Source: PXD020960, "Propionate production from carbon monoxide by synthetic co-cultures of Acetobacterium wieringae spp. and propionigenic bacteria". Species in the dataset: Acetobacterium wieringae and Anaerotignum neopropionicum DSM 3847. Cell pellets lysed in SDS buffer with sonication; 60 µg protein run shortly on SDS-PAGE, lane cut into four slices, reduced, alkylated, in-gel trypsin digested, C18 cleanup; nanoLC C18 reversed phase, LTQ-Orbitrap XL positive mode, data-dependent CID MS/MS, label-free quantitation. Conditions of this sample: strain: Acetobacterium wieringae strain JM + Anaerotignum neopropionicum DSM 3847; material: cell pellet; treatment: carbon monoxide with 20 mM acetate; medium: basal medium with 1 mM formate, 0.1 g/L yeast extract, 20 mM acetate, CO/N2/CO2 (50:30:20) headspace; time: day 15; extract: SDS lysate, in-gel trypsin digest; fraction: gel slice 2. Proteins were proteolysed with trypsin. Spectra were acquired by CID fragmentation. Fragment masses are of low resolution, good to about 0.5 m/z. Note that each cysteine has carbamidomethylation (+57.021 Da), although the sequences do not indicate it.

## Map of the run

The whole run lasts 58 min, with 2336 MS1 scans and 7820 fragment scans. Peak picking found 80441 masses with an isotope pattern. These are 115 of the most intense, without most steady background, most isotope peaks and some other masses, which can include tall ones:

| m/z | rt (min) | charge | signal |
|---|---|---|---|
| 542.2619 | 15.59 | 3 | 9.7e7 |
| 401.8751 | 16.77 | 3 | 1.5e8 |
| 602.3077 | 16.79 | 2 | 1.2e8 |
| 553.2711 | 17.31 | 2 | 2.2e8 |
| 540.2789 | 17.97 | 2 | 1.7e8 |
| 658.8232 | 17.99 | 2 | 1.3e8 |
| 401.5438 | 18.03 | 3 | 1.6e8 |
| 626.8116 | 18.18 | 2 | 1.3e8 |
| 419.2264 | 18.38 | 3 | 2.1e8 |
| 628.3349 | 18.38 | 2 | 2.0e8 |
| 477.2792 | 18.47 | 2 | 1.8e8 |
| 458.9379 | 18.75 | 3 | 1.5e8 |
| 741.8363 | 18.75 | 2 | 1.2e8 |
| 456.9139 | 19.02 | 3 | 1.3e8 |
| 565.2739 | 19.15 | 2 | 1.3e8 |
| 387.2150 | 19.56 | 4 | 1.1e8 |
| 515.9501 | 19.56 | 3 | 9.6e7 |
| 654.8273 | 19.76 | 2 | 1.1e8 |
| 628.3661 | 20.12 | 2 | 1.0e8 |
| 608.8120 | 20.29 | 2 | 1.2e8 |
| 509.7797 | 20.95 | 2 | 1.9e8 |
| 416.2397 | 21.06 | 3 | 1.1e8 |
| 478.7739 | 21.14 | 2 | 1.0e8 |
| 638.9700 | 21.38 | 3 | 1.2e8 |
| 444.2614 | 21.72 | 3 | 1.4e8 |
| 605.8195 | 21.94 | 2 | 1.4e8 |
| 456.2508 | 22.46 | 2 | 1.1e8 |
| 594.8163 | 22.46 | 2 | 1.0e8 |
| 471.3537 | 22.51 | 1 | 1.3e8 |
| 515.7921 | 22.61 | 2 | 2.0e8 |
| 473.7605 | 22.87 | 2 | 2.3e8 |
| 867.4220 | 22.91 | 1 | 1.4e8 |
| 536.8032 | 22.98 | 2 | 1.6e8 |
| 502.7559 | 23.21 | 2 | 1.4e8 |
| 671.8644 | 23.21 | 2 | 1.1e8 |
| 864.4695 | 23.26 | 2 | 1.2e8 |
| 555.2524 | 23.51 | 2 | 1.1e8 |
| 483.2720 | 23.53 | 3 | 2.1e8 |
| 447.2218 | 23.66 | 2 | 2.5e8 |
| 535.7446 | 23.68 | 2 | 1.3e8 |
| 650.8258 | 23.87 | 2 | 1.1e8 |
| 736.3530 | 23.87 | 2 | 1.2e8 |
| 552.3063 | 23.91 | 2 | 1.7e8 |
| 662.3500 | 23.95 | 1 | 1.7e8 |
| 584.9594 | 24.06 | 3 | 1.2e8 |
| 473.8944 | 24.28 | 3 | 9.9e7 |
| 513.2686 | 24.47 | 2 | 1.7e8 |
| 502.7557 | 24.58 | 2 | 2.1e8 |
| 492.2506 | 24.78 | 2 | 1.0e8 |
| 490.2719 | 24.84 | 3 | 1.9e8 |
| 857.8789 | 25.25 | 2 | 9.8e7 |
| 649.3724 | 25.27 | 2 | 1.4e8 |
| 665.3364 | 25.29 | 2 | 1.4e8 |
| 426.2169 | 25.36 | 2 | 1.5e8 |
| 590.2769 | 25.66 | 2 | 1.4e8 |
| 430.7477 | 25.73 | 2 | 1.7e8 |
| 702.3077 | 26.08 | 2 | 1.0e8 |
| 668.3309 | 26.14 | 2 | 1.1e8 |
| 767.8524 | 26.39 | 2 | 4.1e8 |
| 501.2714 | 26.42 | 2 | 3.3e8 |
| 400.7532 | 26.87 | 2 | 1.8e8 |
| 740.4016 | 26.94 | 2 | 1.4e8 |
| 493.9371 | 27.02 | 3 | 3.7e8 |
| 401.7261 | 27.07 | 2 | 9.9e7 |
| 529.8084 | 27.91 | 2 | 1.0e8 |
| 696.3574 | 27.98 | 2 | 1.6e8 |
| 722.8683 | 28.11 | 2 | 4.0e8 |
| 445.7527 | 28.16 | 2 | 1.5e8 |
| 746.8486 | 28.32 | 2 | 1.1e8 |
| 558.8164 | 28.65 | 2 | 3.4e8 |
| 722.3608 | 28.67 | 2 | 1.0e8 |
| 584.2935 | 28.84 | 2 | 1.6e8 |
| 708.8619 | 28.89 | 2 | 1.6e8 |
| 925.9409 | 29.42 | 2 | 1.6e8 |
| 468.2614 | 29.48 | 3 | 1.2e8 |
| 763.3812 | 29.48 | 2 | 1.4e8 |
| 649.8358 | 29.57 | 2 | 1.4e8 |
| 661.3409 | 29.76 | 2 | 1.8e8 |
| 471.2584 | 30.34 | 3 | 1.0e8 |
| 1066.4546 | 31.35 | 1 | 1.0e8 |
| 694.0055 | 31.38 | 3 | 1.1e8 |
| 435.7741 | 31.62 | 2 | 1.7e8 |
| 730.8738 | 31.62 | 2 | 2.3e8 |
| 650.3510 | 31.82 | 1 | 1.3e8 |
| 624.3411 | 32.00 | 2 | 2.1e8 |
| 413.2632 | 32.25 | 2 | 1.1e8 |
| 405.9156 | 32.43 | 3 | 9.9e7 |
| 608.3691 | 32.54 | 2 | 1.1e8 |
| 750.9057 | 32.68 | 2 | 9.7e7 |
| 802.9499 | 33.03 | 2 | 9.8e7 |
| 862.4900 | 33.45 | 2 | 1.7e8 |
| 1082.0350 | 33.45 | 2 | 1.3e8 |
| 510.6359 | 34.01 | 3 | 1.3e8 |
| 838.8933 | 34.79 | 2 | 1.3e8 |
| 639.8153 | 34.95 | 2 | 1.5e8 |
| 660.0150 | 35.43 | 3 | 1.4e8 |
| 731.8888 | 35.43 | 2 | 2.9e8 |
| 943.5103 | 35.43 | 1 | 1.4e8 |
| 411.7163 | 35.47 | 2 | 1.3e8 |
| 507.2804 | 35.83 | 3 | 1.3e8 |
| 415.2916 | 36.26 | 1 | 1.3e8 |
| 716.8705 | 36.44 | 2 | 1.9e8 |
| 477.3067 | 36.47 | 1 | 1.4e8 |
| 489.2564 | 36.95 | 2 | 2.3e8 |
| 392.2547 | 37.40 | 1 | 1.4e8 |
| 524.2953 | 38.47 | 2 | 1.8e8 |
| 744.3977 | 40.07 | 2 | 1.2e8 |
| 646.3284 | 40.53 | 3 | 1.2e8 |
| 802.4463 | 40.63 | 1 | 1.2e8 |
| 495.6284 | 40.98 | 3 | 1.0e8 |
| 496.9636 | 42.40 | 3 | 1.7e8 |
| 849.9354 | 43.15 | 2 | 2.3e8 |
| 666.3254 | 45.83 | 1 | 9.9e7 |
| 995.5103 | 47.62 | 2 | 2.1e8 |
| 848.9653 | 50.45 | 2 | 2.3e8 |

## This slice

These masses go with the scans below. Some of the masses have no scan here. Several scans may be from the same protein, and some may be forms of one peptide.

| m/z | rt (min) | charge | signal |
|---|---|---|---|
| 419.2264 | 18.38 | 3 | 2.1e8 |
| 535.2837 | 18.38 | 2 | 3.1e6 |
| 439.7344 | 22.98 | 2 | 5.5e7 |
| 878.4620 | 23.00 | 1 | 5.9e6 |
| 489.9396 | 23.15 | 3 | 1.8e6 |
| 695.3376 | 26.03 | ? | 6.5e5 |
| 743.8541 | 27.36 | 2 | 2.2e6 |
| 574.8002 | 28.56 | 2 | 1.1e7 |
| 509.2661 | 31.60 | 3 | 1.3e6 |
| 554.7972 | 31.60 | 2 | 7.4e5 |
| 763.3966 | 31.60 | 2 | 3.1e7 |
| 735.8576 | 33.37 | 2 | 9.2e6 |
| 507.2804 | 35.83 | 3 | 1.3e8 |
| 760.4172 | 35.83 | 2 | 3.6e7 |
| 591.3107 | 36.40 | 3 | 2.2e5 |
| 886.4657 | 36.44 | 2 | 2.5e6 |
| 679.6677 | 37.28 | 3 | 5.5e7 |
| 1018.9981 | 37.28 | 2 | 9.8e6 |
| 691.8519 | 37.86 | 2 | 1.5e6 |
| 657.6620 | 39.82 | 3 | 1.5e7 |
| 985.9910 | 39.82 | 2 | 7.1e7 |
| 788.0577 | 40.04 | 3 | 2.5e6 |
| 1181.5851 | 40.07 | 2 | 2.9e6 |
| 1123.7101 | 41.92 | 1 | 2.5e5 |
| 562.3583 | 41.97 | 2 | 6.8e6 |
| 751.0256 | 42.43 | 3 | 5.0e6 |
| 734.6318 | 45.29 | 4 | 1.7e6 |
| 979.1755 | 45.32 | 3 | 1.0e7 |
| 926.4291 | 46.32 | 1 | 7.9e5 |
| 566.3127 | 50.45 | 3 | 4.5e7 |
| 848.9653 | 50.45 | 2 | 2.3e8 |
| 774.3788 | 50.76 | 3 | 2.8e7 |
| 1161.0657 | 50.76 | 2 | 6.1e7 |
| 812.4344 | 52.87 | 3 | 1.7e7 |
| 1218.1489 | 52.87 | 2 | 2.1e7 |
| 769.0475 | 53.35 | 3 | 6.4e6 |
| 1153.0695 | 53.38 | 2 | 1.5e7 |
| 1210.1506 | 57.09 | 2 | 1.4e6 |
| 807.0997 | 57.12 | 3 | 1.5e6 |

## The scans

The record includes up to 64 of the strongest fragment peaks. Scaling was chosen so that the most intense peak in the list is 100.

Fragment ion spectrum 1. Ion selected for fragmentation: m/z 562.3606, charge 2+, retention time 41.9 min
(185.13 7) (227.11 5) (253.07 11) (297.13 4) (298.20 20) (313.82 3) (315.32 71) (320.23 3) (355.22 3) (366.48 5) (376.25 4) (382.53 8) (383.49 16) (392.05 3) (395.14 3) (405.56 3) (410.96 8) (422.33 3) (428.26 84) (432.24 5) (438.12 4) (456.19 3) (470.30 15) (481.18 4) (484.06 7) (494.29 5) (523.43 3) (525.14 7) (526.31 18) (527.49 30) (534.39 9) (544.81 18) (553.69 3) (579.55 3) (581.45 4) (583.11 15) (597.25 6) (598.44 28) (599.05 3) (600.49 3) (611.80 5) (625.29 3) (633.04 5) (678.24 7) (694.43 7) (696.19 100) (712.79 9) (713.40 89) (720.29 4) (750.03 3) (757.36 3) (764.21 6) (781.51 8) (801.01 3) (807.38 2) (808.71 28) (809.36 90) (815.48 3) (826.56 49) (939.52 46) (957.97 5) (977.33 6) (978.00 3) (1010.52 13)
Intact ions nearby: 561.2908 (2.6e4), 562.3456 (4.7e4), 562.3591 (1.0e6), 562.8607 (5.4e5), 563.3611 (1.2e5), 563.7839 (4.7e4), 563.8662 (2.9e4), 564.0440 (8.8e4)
Proposed peptides: {"IALLDAVIPAK": "near certain"}
Protein: Iron-containing alcohol dehydrogenase (FXB42_01820, A0A5D0WWM4, Acetobacterium wieringae)
Assigned peaks: y3 = 315.32, y4 = 428.26, y5 = 527.49, y6 = 598.44, y7 = 713.40, y8 = 826.56, y9 = 939.52, y9++ = 470.30, y10 = 1010.52, b2 = 185.13, b3 = 298.20, b5 = 526.31, b6 = 597.25, b7 = 696.19, b8 = 809.36, y3-H2O = 297.13, a8 = 781.51

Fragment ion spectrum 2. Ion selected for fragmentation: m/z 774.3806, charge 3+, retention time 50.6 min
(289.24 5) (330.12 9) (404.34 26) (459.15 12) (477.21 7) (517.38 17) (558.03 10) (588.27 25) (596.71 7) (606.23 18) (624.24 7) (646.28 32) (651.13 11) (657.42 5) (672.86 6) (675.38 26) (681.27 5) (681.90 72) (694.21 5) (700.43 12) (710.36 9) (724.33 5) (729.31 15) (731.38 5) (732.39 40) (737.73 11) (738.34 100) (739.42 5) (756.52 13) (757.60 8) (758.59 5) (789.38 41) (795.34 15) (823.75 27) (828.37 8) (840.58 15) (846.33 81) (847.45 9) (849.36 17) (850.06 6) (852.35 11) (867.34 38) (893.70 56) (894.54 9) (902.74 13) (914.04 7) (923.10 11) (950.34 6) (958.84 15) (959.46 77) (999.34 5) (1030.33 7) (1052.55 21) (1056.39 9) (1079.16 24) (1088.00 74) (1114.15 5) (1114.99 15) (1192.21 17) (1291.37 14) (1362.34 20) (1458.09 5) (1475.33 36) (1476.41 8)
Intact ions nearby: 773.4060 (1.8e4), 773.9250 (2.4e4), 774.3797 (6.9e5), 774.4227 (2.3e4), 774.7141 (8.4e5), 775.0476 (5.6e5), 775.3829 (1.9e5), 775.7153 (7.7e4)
Proposed peptides: {"EM(+15.99)AEFGPDWIVAIGGGSALDAAK": "near certain"}
Protein: Iron-containing alcohol dehydrogenase (FXB42_01820, A0A5D0WWM4, Acetobacterium wieringae)
Assigned peaks: y3 = 289.24, y4 = 404.34, y5 = 517.38, y6 = 588.27, y7 = 675.38, y8 = 732.39, y9 = 789.38, y10 = 846.33, y12 = 1030.33, y18++ = 849.36, y19++ = 923.10, b4 = 477.21, b5 = 624.24, b6 = 681.27, b10 = 1192.21, b10++ = 596.71, b11 = 1291.37, b11++ = 646.28, b12 = 1362.34, b12++ = 681.90, b13++ = 738.34, b15++ = 795.34, b16++ = 823.75, b17++ = 867.34, b18++ = 902.74, b21++ = 1052.55, b22++ = 1088.00, y7-H2O = 657.42, y10-H2O = 828.37, y18-H2O++ = 840.58, y19-H2O++ = 914.04, b3-H2O = 330.12, b4-H2O = 459.15, b5-H2O = 606.23, b12-H2O++ = 672.86, b13-H2O++ = 729.31, b19-H2O++ = 950.34, y11 or b19++ = 959.46, b22-H2O++ or b9 = 1079.16, y10 M+1 = 847.45

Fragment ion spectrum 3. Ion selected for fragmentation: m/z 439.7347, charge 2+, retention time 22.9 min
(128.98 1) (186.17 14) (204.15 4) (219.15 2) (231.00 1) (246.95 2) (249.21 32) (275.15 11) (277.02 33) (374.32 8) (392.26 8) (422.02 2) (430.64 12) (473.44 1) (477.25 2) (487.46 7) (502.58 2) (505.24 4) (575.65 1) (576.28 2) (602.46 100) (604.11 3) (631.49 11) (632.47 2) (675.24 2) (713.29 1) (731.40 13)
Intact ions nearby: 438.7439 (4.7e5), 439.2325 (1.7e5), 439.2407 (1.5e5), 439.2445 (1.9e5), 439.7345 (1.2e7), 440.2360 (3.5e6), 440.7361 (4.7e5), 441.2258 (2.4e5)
Proposed peptides: {"FEDLVAGK": "near certain"}
Protein: Iron-containing alcohol dehydrogenase (FXB42_01820, A0A5D0WWM4, Acetobacterium wieringae)
Assigned peaks: y2 = 204.15, y3 = 275.15, y4 = 374.32, y5 = 487.46, y6 = 602.46, y7 = 731.40, b2 = 277.02, b3 = 392.26, b4 = 505.24, b5 = 604.11, b6 = 675.24, y2-H2O = 186.17, a2 = 249.21, a4 = 477.25, prec-H2O++ = 430.64

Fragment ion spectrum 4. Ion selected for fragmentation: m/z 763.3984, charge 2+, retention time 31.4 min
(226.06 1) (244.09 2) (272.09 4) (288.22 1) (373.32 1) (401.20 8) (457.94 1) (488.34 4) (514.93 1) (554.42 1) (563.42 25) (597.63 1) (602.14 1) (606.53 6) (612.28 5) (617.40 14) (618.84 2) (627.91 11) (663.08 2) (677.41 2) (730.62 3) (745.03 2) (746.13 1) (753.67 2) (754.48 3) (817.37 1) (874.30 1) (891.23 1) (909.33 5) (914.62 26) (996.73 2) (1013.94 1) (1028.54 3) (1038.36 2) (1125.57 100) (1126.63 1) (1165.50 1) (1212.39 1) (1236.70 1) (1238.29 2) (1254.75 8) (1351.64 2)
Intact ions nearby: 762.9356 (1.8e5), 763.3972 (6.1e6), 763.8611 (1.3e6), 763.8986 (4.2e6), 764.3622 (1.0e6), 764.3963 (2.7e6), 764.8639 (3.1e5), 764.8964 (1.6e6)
Proposed peptides: {"DGVEPNPSIETVIR": "near certain"}
Protein: Iron-containing alcohol dehydrogenase (FXB42_01820, A0A5D0WWM4, Acetobacterium wieringae)
Assigned peaks: y2 = 288.22, y4 = 488.34, y5 = 617.40, y6 = 730.62, y8 = 914.62, y9 = 1028.54, y10 = 1125.57, y10++ = 563.42, y11 = 1254.75, y11++ = 627.91, b3 = 272.09, b4 = 401.20, b6 = 612.28, b9 = 909.33, b13 = 1351.64, a3 = 244.09, prec-H2O++ = 754.48, y10 M+1 = 1126.63

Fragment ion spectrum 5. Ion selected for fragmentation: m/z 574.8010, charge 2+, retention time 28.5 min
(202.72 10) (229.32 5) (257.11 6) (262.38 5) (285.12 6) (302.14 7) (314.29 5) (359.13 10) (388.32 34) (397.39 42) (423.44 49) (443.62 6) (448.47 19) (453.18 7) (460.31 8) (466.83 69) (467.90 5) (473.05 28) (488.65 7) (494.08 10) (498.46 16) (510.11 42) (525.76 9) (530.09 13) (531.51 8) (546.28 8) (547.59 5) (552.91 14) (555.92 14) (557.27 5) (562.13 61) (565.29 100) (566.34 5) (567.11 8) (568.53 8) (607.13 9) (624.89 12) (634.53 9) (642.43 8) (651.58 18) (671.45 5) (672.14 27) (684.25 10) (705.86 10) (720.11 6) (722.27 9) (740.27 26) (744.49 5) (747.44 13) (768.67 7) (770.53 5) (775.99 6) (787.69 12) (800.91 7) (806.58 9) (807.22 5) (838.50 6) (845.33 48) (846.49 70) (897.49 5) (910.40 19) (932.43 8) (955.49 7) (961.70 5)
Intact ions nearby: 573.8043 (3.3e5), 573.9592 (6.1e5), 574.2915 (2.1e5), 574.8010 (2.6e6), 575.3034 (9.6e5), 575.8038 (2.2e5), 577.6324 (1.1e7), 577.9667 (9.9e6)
Proposed peptides: {"TDPLAYEAIR": "likely"}
Protein: Iron-containing alcohol dehydrogenase (FXB42_01820, A0A5D0WWM4, Acetobacterium wieringae), if the peptide is right
Assigned peaks: y5 = 651.58, y8 = 932.43, y8++ = 466.83, b3 = 314.29, b5 = 498.46, y5-NH3 = 634.53

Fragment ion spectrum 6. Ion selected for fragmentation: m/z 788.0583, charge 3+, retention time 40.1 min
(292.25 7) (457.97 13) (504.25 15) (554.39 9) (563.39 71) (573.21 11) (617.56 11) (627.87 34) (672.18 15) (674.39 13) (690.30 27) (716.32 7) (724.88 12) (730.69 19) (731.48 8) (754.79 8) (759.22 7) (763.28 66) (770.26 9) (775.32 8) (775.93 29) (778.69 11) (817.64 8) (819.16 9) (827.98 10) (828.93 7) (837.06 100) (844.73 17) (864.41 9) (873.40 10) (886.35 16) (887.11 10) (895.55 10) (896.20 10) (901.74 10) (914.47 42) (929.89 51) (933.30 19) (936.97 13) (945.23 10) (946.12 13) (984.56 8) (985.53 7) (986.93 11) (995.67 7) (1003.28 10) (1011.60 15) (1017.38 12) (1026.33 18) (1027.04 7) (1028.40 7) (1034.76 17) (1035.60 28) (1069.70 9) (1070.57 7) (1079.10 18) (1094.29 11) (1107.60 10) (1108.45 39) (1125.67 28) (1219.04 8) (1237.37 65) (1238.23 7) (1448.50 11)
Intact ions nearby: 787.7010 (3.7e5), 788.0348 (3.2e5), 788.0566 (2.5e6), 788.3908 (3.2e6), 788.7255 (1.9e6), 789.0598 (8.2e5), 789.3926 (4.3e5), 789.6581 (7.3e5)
Compared with scan 4, this peptide measures about 836.37 Da heavier. Shared peaks include that scan's y5, y8, y9, y10, y10++ and y11++. Shifted by that mass: that scan's b3 to 1108.45 (b11 here), b4 to 1237.37 (b12 here), b6 to 1448.50 (b14 here).
Proposed peptides: {"AGM(+15.99)EVSVFDGVEPNPSIETVIR": "near certain"}
Protein: Iron-containing alcohol dehydrogenase (FXB42_01820, A0A5D0WWM4, Acetobacterium wieringae)
Assigned peaks: y5 = 617.56, y7 = 817.64, y8 = 914.47, y8++ = 457.97, y9 = 1028.40, y10 = 1125.67, y10++ = 563.39, y11++ = 627.87, y14++ = 763.28, y15++ = 837.06, y16++ = 886.35, y17++ = 929.89, b5 = 504.25, b7 = 690.30, b11 = 1108.45, b12 = 1237.37, b14 = 1448.50, b14++ = 724.88, b17++ = 873.40, y9-NH3 = 1011.60, y10-H2O = 1107.60, y15-H2O++ = 827.98, b6-H2O = 573.21, b7-H2O = 672.18, b17-H2O++ = 864.41, b12 M+1 = 1238.23

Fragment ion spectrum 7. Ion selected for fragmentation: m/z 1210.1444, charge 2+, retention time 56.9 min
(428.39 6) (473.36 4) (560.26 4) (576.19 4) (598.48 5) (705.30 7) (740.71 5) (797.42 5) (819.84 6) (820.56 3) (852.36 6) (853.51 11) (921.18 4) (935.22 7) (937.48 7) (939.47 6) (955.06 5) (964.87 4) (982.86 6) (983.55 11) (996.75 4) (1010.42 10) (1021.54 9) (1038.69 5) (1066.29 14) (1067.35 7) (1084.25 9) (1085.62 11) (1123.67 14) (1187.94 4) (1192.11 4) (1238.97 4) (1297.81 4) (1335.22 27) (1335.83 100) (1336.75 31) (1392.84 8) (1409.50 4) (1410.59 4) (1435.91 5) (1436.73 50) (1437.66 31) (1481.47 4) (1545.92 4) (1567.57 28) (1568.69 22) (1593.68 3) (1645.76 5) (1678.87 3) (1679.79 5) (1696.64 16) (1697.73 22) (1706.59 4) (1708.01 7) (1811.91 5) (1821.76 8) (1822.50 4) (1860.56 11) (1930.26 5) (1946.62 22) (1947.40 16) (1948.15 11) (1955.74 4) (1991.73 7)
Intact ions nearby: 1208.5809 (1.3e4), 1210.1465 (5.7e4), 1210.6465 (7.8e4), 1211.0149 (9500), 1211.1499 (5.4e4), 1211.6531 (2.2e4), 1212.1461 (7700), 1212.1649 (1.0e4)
Compared with scan 1, this peptide measures about 1295.57 Da heavier. Recurring here: that scan's y6, y9 and y10. Moved by the same mass: scan 1's b3 to 1593.68 (b14 here), b5 to 1821.76 (b16 here), b7 to 1991.73 (b18 here).
Proposed peptides: {"YPLVSYEMTPDIALLDAVIPAK": "near certain"}
Protein: Iron-containing alcohol dehydrogenase (FXB42_01820, A0A5D0WWM4, Acetobacterium wieringae)
Assigned peaks: y6 = 598.48, y9 = 939.47, y10 = 1010.42, y11 = 1123.67, y13 = 1335.83, y14 = 1436.73, y15 = 1567.57, y16 = 1696.64, y18 = 1946.62, b4 = 473.36, b5 = 560.26, b7 = 852.36, b8 = 983.55, b9 = 1084.25, b12 = 1409.50, b14 = 1593.68, b15 = 1706.59, b16 = 1821.76, b18 = 1991.73, y16-NH3 = 1679.79, b6-H2O = 705.30, b9-H2O = 1066.29, b9-H2O M+1 = 1067.35, y13 M+1 = 1336.75, y14 M+1 = 1437.66, y15 M+1 = 1568.69

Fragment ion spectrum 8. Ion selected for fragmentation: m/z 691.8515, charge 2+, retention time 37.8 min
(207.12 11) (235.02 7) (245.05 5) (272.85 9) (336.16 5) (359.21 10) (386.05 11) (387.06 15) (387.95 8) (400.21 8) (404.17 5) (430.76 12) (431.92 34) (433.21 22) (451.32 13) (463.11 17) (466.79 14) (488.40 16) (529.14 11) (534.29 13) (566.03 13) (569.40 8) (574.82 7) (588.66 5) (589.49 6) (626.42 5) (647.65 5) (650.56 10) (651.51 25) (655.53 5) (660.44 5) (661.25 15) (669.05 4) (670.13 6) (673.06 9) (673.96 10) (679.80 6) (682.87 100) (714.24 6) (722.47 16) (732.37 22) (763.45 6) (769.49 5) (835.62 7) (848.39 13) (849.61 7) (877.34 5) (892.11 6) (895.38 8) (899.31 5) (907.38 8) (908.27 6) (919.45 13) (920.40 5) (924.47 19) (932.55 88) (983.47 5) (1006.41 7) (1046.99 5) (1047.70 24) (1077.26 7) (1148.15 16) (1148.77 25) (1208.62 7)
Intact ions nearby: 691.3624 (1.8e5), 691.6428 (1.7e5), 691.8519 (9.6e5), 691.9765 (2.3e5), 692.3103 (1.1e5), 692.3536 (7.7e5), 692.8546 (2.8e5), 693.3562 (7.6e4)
Proposed peptides: {"SFTDPLAYEAIR": "near certain"}
Protein: Iron-containing alcohol dehydrogenase (FXB42_01820, A0A5D0WWM4, Acetobacterium wieringae)
Assigned peaks: y3 = 359.21, y4 = 488.40, y5 = 651.51, y6 = 722.47, y7 = 835.62, y8 = 932.55, y8++ = 466.79, y9 = 1047.70, y10 = 1148.77, y10++ = 574.82, b2 = 235.02, b3 = 336.16, b4 = 451.32, b6 = 661.25, b7 = 732.37, b8 = 895.38, b11 = 1208.62, y10-H2O++ = 566.03, b4-H2O = 433.21, b9-H2O = 1006.41, a2 = 207.12, prec-H2O++ = 682.87

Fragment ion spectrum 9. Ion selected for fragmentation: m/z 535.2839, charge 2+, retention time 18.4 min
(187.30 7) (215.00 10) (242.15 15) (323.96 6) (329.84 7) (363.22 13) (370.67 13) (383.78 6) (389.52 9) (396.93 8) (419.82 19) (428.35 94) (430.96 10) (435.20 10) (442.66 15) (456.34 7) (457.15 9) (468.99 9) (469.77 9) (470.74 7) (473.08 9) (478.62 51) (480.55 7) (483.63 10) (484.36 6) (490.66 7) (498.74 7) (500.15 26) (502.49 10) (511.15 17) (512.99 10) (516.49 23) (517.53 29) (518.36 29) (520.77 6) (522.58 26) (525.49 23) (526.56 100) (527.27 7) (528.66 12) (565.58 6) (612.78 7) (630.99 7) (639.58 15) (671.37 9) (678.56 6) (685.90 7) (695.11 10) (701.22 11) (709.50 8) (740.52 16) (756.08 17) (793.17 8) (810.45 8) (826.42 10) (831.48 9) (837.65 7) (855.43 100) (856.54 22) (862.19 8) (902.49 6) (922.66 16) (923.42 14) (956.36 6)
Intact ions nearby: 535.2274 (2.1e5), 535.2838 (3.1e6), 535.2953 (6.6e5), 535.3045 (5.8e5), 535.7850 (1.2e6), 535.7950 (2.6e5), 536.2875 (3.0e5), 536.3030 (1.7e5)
Proposed peptides: {"ITDTQNHIK": "near certain"}
Protein: Iron-containing alcohol dehydrogenase (FXB42_01820, A0A5D0WWM4, Acetobacterium wieringae)
Assigned peaks: y4 = 511.15, y5 = 639.58, y6 = 740.52, y6++ = 370.67, y7 = 855.43, y7++ = 428.35, y8 = 956.36, y8++ = 478.62, b2 = 215.00, b7 = 810.45, y2-H2O = 242.15, a2 = 187.30, prec-H2O++ = 526.56, y7 M+1 = 856.54

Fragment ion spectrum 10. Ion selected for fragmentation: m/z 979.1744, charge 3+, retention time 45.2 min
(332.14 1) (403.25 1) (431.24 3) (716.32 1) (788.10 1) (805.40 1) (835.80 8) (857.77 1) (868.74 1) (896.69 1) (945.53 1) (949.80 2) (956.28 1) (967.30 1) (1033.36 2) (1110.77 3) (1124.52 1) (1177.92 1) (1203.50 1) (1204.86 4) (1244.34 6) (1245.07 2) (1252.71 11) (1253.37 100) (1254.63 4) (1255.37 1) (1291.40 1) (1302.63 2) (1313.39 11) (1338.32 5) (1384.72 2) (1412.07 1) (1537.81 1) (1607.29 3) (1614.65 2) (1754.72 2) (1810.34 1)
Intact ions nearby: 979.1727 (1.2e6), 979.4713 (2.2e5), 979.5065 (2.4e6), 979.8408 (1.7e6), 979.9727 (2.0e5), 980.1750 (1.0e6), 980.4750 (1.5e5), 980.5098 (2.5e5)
Proposed peptides: {"FIAVPSTSGTASEITAFSVITDTQNHIK": "very likely"}
Protein: Iron-containing alcohol dehydrogenase (FXB42_01820, A0A5D0WWM4, Acetobacterium wieringae)
Assigned peaks: y21++ = 1110.77, y23++ = 1204.86, y24++ = 1253.37, y26++ = 1338.32, b4 = 431.24, y24-H2O++ = 1244.34, y24+++ or y15-H2O++ = 835.80

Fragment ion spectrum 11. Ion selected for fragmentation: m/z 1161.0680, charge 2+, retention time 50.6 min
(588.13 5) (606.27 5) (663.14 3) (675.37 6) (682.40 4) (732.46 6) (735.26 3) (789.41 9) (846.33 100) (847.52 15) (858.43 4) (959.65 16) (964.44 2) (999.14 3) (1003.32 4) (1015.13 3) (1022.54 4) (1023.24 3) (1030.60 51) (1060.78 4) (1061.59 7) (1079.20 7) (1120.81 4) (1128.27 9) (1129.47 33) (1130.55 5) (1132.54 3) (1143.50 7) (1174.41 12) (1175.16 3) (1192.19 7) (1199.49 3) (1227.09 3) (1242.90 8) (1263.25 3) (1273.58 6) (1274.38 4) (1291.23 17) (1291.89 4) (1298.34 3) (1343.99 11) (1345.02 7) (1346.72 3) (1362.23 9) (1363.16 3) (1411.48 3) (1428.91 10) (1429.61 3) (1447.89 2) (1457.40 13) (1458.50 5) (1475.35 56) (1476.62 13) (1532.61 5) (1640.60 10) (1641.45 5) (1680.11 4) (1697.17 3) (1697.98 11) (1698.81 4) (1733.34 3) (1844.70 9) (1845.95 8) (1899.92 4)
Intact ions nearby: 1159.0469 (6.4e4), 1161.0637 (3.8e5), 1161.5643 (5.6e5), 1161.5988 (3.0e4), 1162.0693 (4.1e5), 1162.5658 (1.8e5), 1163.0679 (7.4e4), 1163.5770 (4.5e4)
Same neutral mass as scan 2, in a different charge state and at about the same time. Recurring here: scan 2's b10, b11, b12, y6, y7, y9, y10 and y12.
Proposed peptides: {"EM(+15.99)AEFGPDWIVAIGGGSALDAAK": "near certain"}
Protein: Iron-containing alcohol dehydrogenase (FXB42_01820, A0A5D0WWM4, Acetobacterium wieringae)
Assigned peaks: y6 = 588.13, y7 = 675.37, y9 = 789.41, y10 = 846.33, y11 = 959.65, y12 = 1030.60, y13 = 1129.47, y15 = 1428.91, y17 = 1640.60, y18 = 1697.98, y19 = 1844.70, b9 = 1079.20, b10 = 1192.19, b11 = 1291.23, b12 = 1362.23, b13 = 1475.35, b14 = 1532.61, b5-H2O = 606.27, b6-H2O = 663.14, b10-H2O = 1174.41, b11-H2O = 1273.58, b13-H2O = 1457.40, b19-H2O = 1899.92, y10 M+1 = 847.52, y13 M+1 = 1130.55, b12 M+1 = 1363.16, b13-H2O M+1 = 1458.50, y17 M+1 = 1641.45, y18 M+1 = 1698.81

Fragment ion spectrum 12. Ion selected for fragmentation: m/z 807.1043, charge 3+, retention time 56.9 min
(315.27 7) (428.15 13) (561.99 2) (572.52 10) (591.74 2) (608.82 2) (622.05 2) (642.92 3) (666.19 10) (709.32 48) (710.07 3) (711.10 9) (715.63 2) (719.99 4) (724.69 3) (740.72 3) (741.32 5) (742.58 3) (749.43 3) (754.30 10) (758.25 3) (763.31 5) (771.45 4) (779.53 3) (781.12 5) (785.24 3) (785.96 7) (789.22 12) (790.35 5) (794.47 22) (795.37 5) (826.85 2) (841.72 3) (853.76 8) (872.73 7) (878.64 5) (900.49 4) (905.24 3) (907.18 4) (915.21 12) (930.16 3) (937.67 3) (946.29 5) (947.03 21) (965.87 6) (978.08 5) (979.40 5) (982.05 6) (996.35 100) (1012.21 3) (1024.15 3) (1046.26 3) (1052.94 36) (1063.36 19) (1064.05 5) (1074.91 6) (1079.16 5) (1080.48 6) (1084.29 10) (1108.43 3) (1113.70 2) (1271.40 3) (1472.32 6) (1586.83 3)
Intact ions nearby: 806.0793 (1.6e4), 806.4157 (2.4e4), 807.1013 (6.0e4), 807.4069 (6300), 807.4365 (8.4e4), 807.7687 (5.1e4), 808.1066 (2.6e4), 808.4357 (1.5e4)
Proposed peptides: {"YPLVSYEMTPDIALLDAVIPAK": "very likely"}
Protein: Iron-containing alcohol dehydrogenase (FXB42_01820, A0A5D0WWM4, Acetobacterium wieringae)
Assigned peaks: y3 = 315.27, y4 = 428.15, b9 = 1084.29, b13++ = 740.72, b15++ = 853.76, b17++ = 947.03, b18++ = 996.35, b19++ = 1052.94

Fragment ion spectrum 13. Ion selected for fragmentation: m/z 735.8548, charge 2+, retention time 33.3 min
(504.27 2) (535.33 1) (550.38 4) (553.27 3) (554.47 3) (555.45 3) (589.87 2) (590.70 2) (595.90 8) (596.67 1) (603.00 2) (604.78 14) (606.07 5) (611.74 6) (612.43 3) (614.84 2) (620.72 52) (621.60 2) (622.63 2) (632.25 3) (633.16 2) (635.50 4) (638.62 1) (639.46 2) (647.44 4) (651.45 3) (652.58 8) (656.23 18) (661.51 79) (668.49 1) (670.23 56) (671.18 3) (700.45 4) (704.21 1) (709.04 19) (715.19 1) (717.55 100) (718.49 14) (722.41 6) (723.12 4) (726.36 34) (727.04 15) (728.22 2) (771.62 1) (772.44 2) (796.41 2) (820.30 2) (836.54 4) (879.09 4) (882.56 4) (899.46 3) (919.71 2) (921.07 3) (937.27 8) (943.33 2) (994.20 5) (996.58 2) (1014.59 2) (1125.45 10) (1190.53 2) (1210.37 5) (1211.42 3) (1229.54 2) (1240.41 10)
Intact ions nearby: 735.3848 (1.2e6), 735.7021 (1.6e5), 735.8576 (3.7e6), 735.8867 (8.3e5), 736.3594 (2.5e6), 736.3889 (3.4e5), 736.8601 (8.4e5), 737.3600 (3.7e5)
Proposed peptides: {"MPAHITANTGMDVL": "near certain"}
Protein: Iron-containing alcohol dehydrogenase (FXB42_01820, A0A5D0WWM4, Acetobacterium wieringae)
Assigned peaks: y8 = 820.30, b5 = 550.38, b6 = 651.45, b7 = 722.41, b8 = 836.54, b11 = 1125.45, b12 = 1240.41, b12++ = 620.72, y13-H2O++ or b13-H2O++ = 661.51, y13++ or b13++ = 670.23, prec-H2O++ = 726.36

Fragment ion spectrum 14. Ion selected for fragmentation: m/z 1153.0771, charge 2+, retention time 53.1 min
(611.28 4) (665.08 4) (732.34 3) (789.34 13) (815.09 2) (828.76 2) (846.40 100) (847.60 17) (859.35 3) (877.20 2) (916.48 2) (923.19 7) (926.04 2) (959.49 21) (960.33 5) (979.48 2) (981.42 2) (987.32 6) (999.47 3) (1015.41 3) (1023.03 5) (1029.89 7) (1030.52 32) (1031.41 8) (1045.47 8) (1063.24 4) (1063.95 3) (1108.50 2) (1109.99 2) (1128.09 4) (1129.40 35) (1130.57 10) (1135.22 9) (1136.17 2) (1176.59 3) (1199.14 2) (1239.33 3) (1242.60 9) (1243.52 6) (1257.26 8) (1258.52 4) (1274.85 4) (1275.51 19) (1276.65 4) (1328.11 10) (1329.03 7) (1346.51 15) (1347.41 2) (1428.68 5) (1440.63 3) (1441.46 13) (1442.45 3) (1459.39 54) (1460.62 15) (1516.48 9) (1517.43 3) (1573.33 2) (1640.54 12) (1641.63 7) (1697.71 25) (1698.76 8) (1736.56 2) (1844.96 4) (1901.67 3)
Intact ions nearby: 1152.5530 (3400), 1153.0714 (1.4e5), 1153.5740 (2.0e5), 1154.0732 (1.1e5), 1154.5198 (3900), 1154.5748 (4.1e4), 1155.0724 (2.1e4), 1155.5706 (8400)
Against scan 2, this peptide measures about 15.98 Da lighter. The peaks in common include that scan's y8, y9, y10 and y12. Moved by the same mass: that scan's b6 to 665.08, b10 to 1176.59, b11 to 1275.51, b12 to 1346.51.
Proposed peptides: {"EMAEFGPDWIVAIGGGSALDAAK": "very likely"}
Protein: Iron-containing alcohol dehydrogenase (FXB42_01820, A0A5D0WWM4, Acetobacterium wieringae)
Assigned peaks: y8 = 732.34, y9 = 789.34, y10 = 846.40, y11 = 959.49, y12 = 1030.52, y13 = 1129.40, y14 = 1242.60, y15 = 1428.68, y17 = 1640.54, y18 = 1697.71, y19 = 1844.96, y20++ = 987.32, y21++ = 1023.03, b6 = 665.08, b8 = 877.20, b9 = 1063.24, b10 = 1176.59, b11 = 1275.51, b12 = 1346.51, b13 = 1459.39, b14 = 1516.48, b19 = 1901.67, b8-H2O = 859.35, b9-H2O = 1045.47, b13-H2O = 1441.46, y11 M+1 = 960.33, y12 M+1 = 1031.41, y13 M+1 = 1130.57, y14 M+1 = 1243.52, b11 M+1 = 1276.65, b12 M+1 = 1347.41, b13-H2O M+1 = 1442.45, b14 M+1 = 1517.43, y17 M+1 = 1641.63, y18 M+1 = 1698.76

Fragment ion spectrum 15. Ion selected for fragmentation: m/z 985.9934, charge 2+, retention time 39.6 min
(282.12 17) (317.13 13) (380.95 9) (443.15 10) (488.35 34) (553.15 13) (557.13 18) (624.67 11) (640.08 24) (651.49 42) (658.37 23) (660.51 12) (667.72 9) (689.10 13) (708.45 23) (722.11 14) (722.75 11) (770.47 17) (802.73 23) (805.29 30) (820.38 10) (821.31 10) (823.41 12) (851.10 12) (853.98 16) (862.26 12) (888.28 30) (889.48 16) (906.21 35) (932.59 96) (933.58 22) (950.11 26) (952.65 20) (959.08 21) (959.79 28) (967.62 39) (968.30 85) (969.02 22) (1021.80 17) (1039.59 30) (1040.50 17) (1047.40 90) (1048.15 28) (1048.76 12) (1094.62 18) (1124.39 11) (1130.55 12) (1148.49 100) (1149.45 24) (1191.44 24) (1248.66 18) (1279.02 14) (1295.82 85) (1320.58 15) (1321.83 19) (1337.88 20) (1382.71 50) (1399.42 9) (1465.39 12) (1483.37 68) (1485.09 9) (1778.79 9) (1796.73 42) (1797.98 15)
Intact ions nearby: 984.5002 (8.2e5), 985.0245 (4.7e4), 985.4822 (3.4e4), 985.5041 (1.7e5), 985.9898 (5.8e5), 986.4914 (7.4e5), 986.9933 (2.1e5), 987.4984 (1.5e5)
Against scan 8, the neutral mass is about 588.28 Da heavier. Shared peaks include scan 8's y5, y8, y9 and y10. Shifted by that mass: that scan's b2 to 823.41 (b8 here), b4 to 1039.59 (b10 here), b7 to 1320.58 (b13 here), b11 to 1796.73 (b17 here).
Proposed peptides: {"VSTEATSFTDPLAYEAIR": "near certain"}
Protein: Iron-containing alcohol dehydrogenase (FXB42_01820, A0A5D0WWM4, Acetobacterium wieringae)
Assigned peaks: y5 = 651.49, y8 = 932.59, y9 = 1047.40, y10 = 1148.49, y11 = 1295.82, y12 = 1382.71, b8 = 823.41, b10 = 1039.59, b13 = 1320.58, b17 = 1796.73, y10-H2O = 1130.55, b7-H2O = 658.37, b8-H2O = 805.29, b17-H2O = 1778.79, y4 or b5 = 488.35, y8 M+1 = 933.58, b10 M+1 = 1040.50, y10 M+1 = 1149.45

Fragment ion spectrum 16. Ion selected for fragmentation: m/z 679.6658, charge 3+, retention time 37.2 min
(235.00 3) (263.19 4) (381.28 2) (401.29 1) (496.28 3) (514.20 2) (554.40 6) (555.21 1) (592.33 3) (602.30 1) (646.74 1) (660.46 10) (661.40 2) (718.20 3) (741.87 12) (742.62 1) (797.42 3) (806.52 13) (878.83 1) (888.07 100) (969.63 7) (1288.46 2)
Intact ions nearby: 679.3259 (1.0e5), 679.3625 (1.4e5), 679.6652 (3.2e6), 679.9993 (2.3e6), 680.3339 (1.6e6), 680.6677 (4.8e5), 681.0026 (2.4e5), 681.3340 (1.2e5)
Proposed peptides: {"VYYEYPDTKFEDLVAGK": "near certain"}
Protein: Iron-containing alcohol dehydrogenase (FXB42_01820, A0A5D0WWM4, Acetobacterium wieringae)
Assigned peaks: y6 = 602.30, y10++ = 554.40, y12++ = 660.46, y13++ = 741.87, y14++ = 806.52, y15++ = 888.07, y15+++ = 592.33, y16++ = 969.63, b2 = 263.19, a2 = 235.00

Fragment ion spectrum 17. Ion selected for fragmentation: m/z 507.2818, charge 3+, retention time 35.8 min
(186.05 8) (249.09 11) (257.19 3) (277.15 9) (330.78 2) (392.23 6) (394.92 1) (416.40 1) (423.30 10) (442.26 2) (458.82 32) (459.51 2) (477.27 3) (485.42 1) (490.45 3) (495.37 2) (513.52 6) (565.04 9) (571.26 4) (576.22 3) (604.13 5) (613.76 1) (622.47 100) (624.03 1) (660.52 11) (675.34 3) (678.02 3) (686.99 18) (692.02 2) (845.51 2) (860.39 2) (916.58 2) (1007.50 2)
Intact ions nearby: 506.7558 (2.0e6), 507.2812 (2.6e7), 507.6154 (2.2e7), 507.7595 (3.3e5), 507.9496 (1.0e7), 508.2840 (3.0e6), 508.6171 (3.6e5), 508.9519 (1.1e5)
Against scan 3, this peptide measures about 641.37 Da heavier. Recurring here: scan 3's b2, b3, b5 and b6. Moved by the same mass: scan 3's y2 to 845.51 (y7 here), y3 to 916.58 (y8 here).
Proposed peptides: {"FEDLVAGKFPQLR": "near certain"}
Protein: Iron-containing alcohol dehydrogenase (FXB42_01820, A0A5D0WWM4, Acetobacterium wieringae)
Assigned peaks: y4 = 513.52, y4++ = 257.19, y5 = 660.52, y7 = 845.51, y7++ = 423.30, y8 = 916.58, y8++ = 458.82, y10++ = 565.04, y11++ = 622.47, y12++ = 686.99, b2 = 277.15, b3 = 392.23, b5 = 604.13, b6 = 675.34, b8 = 860.39, b9 = 1007.50, y12-H2O++ = 678.02, a2 = 249.09, a4 = 477.27, a5 = 576.22

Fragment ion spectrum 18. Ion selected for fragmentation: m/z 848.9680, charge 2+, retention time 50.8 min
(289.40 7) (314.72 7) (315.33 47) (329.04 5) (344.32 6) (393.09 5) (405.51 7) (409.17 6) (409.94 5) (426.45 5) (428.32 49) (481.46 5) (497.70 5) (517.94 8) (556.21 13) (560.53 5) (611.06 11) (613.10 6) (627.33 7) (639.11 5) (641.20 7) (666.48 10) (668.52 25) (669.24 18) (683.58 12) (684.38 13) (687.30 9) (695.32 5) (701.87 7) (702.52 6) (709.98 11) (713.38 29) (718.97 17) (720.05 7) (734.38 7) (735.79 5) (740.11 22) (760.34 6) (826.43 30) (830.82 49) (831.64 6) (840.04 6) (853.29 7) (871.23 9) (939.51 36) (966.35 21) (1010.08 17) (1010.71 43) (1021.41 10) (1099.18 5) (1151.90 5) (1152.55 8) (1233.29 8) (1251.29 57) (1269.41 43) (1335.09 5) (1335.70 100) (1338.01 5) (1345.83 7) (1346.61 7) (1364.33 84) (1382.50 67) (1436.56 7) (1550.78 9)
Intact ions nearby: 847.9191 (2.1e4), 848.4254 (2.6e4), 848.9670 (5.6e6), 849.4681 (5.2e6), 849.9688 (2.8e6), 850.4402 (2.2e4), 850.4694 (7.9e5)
Compared with scan 1, the neutral mass is about 573.21 Da heavier. Recurring here: that scan's y3, y4, y7, y8, y9 and y10. Moved by the same mass: that scan's b3 to 871.23 (b8 here), b7 to 1269.41 (b12 here), b8 to 1382.50 (b13 here).
Proposed peptides: {"EMTPDIALLDAVIPAK": "near certain"}
Protein: Iron-containing alcohol dehydrogenase (FXB42_01820, A0A5D0WWM4, Acetobacterium wieringae)
Assigned peaks: y3 = 315.33, y4 = 428.32, y7 = 713.38, y8 = 826.43, y9 = 939.51, y10 = 1010.71, y13 = 1335.70, y13++ = 668.52, y14++ = 718.97, b6 = 687.30, b8 = 871.23, b12 = 1269.41, b13 = 1382.50, b15 = 1550.78, y7-H2O = 695.32, y12-H2O++ = 611.06, y14-H2O++ = 709.98, b5-H2O = 556.21, b6-H2O = 669.24, b7-H2O = 740.11, b8-H2O = 853.29, b9-H2O = 966.35, b11-H2O = 1152.55, prec-H2O++ = 840.04

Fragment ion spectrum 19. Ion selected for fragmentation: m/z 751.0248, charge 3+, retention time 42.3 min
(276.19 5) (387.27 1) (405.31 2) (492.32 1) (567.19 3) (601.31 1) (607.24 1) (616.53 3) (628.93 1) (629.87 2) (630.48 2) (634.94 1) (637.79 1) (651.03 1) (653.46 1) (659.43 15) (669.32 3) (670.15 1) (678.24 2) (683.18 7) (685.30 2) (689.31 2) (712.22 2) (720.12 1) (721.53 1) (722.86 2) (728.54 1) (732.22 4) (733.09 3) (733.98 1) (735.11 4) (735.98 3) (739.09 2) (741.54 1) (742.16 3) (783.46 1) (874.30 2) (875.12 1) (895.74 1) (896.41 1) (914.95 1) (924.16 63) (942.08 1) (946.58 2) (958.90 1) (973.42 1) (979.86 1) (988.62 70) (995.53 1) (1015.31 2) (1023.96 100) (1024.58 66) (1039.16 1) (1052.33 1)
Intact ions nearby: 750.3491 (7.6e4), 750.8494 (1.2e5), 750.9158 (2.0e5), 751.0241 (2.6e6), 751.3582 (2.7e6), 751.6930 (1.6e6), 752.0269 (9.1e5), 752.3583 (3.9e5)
Proposed peptides: {"M(+15.99)PAHITANTGMDVLAHAVEAW": "likely", "MPAHITANTGM(+15.99)DVLAHAVEAW": "long shot"}
Same sequence; the site is what is uncertain.
Protein: Iron-containing alcohol dehydrogenase (FXB42_01820, A0A5D0WWM4, Acetobacterium wieringae)
Assigned peaks under the best match: y2 = 276.19, y3 = 405.31, b13++ = 678.24, b14++ = 735.11, b18++ = 924.16, b18+++ = 616.53, b19++ = 988.62, b19+++ = 659.43, b20++ = 1023.96, b20+++ = 683.18, b13-H2O++ = 669.32

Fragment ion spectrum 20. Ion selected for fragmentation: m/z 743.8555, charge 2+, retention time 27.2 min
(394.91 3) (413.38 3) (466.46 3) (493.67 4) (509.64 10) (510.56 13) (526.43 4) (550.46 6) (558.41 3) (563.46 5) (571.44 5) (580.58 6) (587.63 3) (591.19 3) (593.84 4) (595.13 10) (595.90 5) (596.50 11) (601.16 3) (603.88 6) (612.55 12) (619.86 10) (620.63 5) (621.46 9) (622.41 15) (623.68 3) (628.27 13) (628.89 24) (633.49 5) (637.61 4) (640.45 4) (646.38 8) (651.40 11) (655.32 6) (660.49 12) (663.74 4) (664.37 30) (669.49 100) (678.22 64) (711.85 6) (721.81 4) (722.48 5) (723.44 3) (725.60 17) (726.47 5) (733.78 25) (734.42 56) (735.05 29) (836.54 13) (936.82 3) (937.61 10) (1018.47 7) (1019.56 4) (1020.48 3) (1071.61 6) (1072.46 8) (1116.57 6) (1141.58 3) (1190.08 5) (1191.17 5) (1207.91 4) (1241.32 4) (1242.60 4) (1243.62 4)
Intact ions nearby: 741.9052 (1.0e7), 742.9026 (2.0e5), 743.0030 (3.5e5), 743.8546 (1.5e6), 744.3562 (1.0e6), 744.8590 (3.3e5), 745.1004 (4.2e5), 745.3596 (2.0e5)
Against scan 13, the neutral mass is about 16.00 Da heavier. Recurring here: that scan's b7. Moved by the same mass, divided by the ion's charge: that scan's b11 to 1141.58, b12++ to 628.89.
Proposed peptides: {"MPAHITANTGM(+15.99)DVL": "near certain"}
Protein: Iron-containing alcohol dehydrogenase (FXB42_01820, A0A5D0WWM4, Acetobacterium wieringae)
Assigned peaks: b7 = 722.48, b11 = 1141.58, b12++ = 628.89, y6 or b6 = 651.40, y13-H2O++ or b13-H2O++ = 669.49, y13++ or b13++ = 678.22, y8 or b8 = 836.54, y9 or b9 = 937.61, prec-H2O++ = 734.42

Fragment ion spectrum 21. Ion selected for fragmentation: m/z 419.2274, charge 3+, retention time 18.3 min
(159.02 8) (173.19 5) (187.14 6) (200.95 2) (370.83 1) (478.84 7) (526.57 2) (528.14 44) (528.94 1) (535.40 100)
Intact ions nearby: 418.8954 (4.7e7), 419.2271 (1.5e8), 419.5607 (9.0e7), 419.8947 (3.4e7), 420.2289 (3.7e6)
Proposed peptides: {"SVITDTQNHIK": "likely"}
Protein: Iron-containing alcohol dehydrogenase (FXB42_01820, A0A5D0WWM4, Acetobacterium wieringae), if the peptide is right
Assigned peaks: y8++ = 478.84, y9++ = 535.40, b2 = 187.14, a2 = 159.02

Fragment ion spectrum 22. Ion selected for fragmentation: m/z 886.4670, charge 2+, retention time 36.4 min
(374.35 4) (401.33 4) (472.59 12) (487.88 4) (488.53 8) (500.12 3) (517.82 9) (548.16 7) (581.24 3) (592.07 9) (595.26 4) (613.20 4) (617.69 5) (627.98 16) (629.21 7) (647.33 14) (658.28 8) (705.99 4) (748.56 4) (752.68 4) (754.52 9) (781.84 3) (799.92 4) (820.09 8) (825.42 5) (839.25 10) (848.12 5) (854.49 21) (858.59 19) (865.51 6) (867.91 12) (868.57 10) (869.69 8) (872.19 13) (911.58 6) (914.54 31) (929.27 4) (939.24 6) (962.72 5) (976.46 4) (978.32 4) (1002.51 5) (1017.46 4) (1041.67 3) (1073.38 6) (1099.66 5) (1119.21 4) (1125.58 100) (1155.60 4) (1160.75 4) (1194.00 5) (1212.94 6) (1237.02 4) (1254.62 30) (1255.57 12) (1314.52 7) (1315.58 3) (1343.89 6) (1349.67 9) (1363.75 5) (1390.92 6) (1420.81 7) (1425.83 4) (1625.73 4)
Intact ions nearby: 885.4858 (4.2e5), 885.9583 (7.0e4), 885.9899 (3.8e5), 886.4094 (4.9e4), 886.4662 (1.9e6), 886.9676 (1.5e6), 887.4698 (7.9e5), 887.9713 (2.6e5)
Relative to scan 4, this peptide measures about 246.14 Da heavier. Recurring here: that scan's y4, y8, y10, y11 and y11++. Moved by the same mass: that scan's b4 to 647.33 (b6 here), b6 to 858.59 (b8 here), b9 to 1155.60 (b11 here).
Proposed peptides: {"VFDGVEPNPSIETVIR": "very likely"}
Protein: Iron-containing alcohol dehydrogenase (FXB42_01820, A0A5D0WWM4, Acetobacterium wieringae)
Assigned peaks: y4 = 488.53, y8 = 914.54, y10 = 1125.58, y11 = 1254.62, y11++ = 627.98, y13++ = 705.99, b6 = 647.33, b8 = 858.59, b11 = 1155.60, y14-H2O++ = 754.52, b4-H2O = 401.33, b5-H2O = 500.12, y11 M+1 = 1255.57

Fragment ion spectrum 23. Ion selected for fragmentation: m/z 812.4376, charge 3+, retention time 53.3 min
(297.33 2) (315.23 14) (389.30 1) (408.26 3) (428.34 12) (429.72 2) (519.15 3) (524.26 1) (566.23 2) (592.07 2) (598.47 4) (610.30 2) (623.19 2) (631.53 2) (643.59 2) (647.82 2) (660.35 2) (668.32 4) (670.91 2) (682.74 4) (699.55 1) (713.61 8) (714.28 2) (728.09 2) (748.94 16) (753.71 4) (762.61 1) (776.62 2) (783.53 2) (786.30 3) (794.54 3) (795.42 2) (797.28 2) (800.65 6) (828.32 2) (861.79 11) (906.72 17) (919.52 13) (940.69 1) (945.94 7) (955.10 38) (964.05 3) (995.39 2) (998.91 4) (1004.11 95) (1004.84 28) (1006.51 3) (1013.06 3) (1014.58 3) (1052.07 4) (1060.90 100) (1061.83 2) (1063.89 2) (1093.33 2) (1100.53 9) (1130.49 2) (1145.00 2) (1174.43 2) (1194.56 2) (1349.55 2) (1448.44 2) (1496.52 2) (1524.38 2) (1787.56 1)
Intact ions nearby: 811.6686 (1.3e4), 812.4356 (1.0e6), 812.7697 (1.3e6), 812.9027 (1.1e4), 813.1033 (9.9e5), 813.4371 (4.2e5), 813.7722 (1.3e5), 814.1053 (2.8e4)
Relative to scan 12, this peptide measures about 16.00 Da heavier. Recurring here: that scan's y3 and y4. Moved by the same mass, divided by the ion's charge: that scan's b9 to 1100.53, b13++ to 748.94, b15++ to 861.79, b17++ to 955.10, b18++ to 1004.11.
Proposed peptides: {"YPLVSYEM(+15.99)TPDIALLDAVIPAK": "very likely"}
Protein: Iron-containing alcohol dehydrogenase (FXB42_01820, A0A5D0WWM4, Acetobacterium wieringae)
Assigned peaks: y3 = 315.23, y4 = 428.34, y6 = 598.47, y13++ = 668.32, b9 = 1100.53, b12++ = 713.61, b13++ = 748.94, b15++ = 861.79, b16++ = 919.52, b17++ = 955.10, b18++ = 1004.11, b19++ = 1060.90, b21++ = 1145.00, b17-H2O++ = 945.94, b19-H2O++ = 1052.07

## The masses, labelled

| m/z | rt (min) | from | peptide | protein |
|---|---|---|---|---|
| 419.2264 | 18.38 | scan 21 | SVITDTQNHIK (uncertain) | Iron-containing alcohol dehydrogenase (A0A5D0WWM4), if the peptide is right |
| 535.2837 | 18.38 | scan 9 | ITDTQNHIK | Iron-containing alcohol dehydrogenase (A0A5D0WWM4) |
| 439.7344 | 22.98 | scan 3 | FEDLVAGK | Iron-containing alcohol dehydrogenase (A0A5D0WWM4) |
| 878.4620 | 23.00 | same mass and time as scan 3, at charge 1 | FEDLVAGK | Iron-containing alcohol dehydrogenase (A0A5D0WWM4) |
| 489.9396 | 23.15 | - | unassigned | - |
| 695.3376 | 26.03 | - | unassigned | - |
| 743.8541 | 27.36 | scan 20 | MPAHITANTGM(+15.99)DVL | Iron-containing alcohol dehydrogenase (A0A5D0WWM4) |
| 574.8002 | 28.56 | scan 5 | TDPLAYEAIR (uncertain) | Iron-containing alcohol dehydrogenase (A0A5D0WWM4), if the peptide is right |
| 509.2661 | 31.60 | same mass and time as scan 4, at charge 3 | DGVEPNPSIETVIR | Iron-containing alcohol dehydrogenase (A0A5D0WWM4) |
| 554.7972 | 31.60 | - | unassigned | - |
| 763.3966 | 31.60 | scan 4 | DGVEPNPSIETVIR | Iron-containing alcohol dehydrogenase (A0A5D0WWM4) |
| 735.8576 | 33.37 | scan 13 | MPAHITANTGMDVL | Iron-containing alcohol dehydrogenase (A0A5D0WWM4) |
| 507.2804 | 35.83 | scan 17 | FEDLVAGKFPQLR | Iron-containing alcohol dehydrogenase (A0A5D0WWM4) |
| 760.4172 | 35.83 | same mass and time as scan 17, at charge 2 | FEDLVAGKFPQLR | Iron-containing alcohol dehydrogenase (A0A5D0WWM4) |
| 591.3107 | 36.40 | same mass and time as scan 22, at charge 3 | VFDGVEPNPSIETVIR | Iron-containing alcohol dehydrogenase (A0A5D0WWM4) |
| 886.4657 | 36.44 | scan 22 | VFDGVEPNPSIETVIR | Iron-containing alcohol dehydrogenase (A0A5D0WWM4) |
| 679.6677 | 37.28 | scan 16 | VYYEYPDTKFEDLVAGK | Iron-containing alcohol dehydrogenase (A0A5D0WWM4) |
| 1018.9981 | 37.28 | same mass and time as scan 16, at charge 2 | VYYEYPDTKFEDLVAGK | Iron-containing alcohol dehydrogenase (A0A5D0WWM4) |
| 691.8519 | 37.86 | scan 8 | SFTDPLAYEAIR | Iron-containing alcohol dehydrogenase (A0A5D0WWM4) |
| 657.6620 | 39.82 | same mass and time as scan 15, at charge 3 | VSTEATSFTDPLAYEAIR | Iron-containing alcohol dehydrogenase (A0A5D0WWM4) |
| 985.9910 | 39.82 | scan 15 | VSTEATSFTDPLAYEAIR | Iron-containing alcohol dehydrogenase (A0A5D0WWM4) |
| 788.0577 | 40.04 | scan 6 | AGM(+15.99)EVSVFDGVEPNPSIETVIR | Iron-containing alcohol dehydrogenase (A0A5D0WWM4) |
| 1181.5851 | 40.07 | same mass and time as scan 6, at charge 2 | AGM(+15.99)EVSVFDGVEPNPSIETVIR | Iron-containing alcohol dehydrogenase (A0A5D0WWM4) |
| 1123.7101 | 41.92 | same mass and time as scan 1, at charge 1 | IALLDAVIPAK | Iron-containing alcohol dehydrogenase (A0A5D0WWM4) |
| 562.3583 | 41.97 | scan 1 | IALLDAVIPAK | Iron-containing alcohol dehydrogenase (A0A5D0WWM4) |
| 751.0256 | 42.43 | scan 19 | M(+15.99)PAHITANTGMDVLAHAVEAW (site uncertain) | Iron-containing alcohol dehydrogenase (A0A5D0WWM4) |
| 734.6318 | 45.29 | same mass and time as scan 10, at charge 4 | FIAVPSTSGTASEITAFSVITDTQNHIK | Iron-containing alcohol dehydrogenase (A0A5D0WWM4) |
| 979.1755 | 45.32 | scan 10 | FIAVPSTSGTASEITAFSVITDTQNHIK | Iron-containing alcohol dehydrogenase (A0A5D0WWM4) |
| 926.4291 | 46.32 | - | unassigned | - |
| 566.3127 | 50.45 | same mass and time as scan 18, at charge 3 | EMTPDIALLDAVIPAK | Iron-containing alcohol dehydrogenase (A0A5D0WWM4) |
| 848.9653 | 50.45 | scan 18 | EMTPDIALLDAVIPAK | Iron-containing alcohol dehydrogenase (A0A5D0WWM4) |
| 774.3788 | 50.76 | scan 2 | EM(+15.99)AEFGPDWIVAIGGGSALDAAK | Iron-containing alcohol dehydrogenase (A0A5D0WWM4) |
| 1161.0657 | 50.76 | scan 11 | EM(+15.99)AEFGPDWIVAIGGGSALDAAK | Iron-containing alcohol dehydrogenase (A0A5D0WWM4) |
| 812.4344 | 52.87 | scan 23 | YPLVSYEM(+15.99)TPDIALLDAVIPAK | Iron-containing alcohol dehydrogenase (A0A5D0WWM4) |
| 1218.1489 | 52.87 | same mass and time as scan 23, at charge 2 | YPLVSYEM(+15.99)TPDIALLDAVIPAK | Iron-containing alcohol dehydrogenase (A0A5D0WWM4) |
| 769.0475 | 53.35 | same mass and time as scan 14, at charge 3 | EMAEFGPDWIVAIGGGSALDAAK | Iron-containing alcohol dehydrogenase (A0A5D0WWM4) |
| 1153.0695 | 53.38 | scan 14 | EMAEFGPDWIVAIGGGSALDAAK | Iron-containing alcohol dehydrogenase (A0A5D0WWM4) |
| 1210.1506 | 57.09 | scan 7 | YPLVSYEMTPDIALLDAVIPAK | Iron-containing alcohol dehydrogenase (A0A5D0WWM4) |
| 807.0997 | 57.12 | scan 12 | YPLVSYEMTPDIALLDAVIPAK | Iron-containing alcohol dehydrogenase (A0A5D0WWM4) |

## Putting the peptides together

- Scans 1, 2, 3, 4, 6, 7, 8, 9, 10, 11, 12, 13, 14, 15, 16, 17, 18, 19, 20, 22 and 23: 16 peptides of Iron-containing alcohol dehydrogenase (FXB42_01820, A0A5D0WWM4, Acetobacterium wieringae). These scans cover residues 55-76, 80-102, 106-127 and 132-220 of its 385 residues. Scans 5 and 21 may belong here too.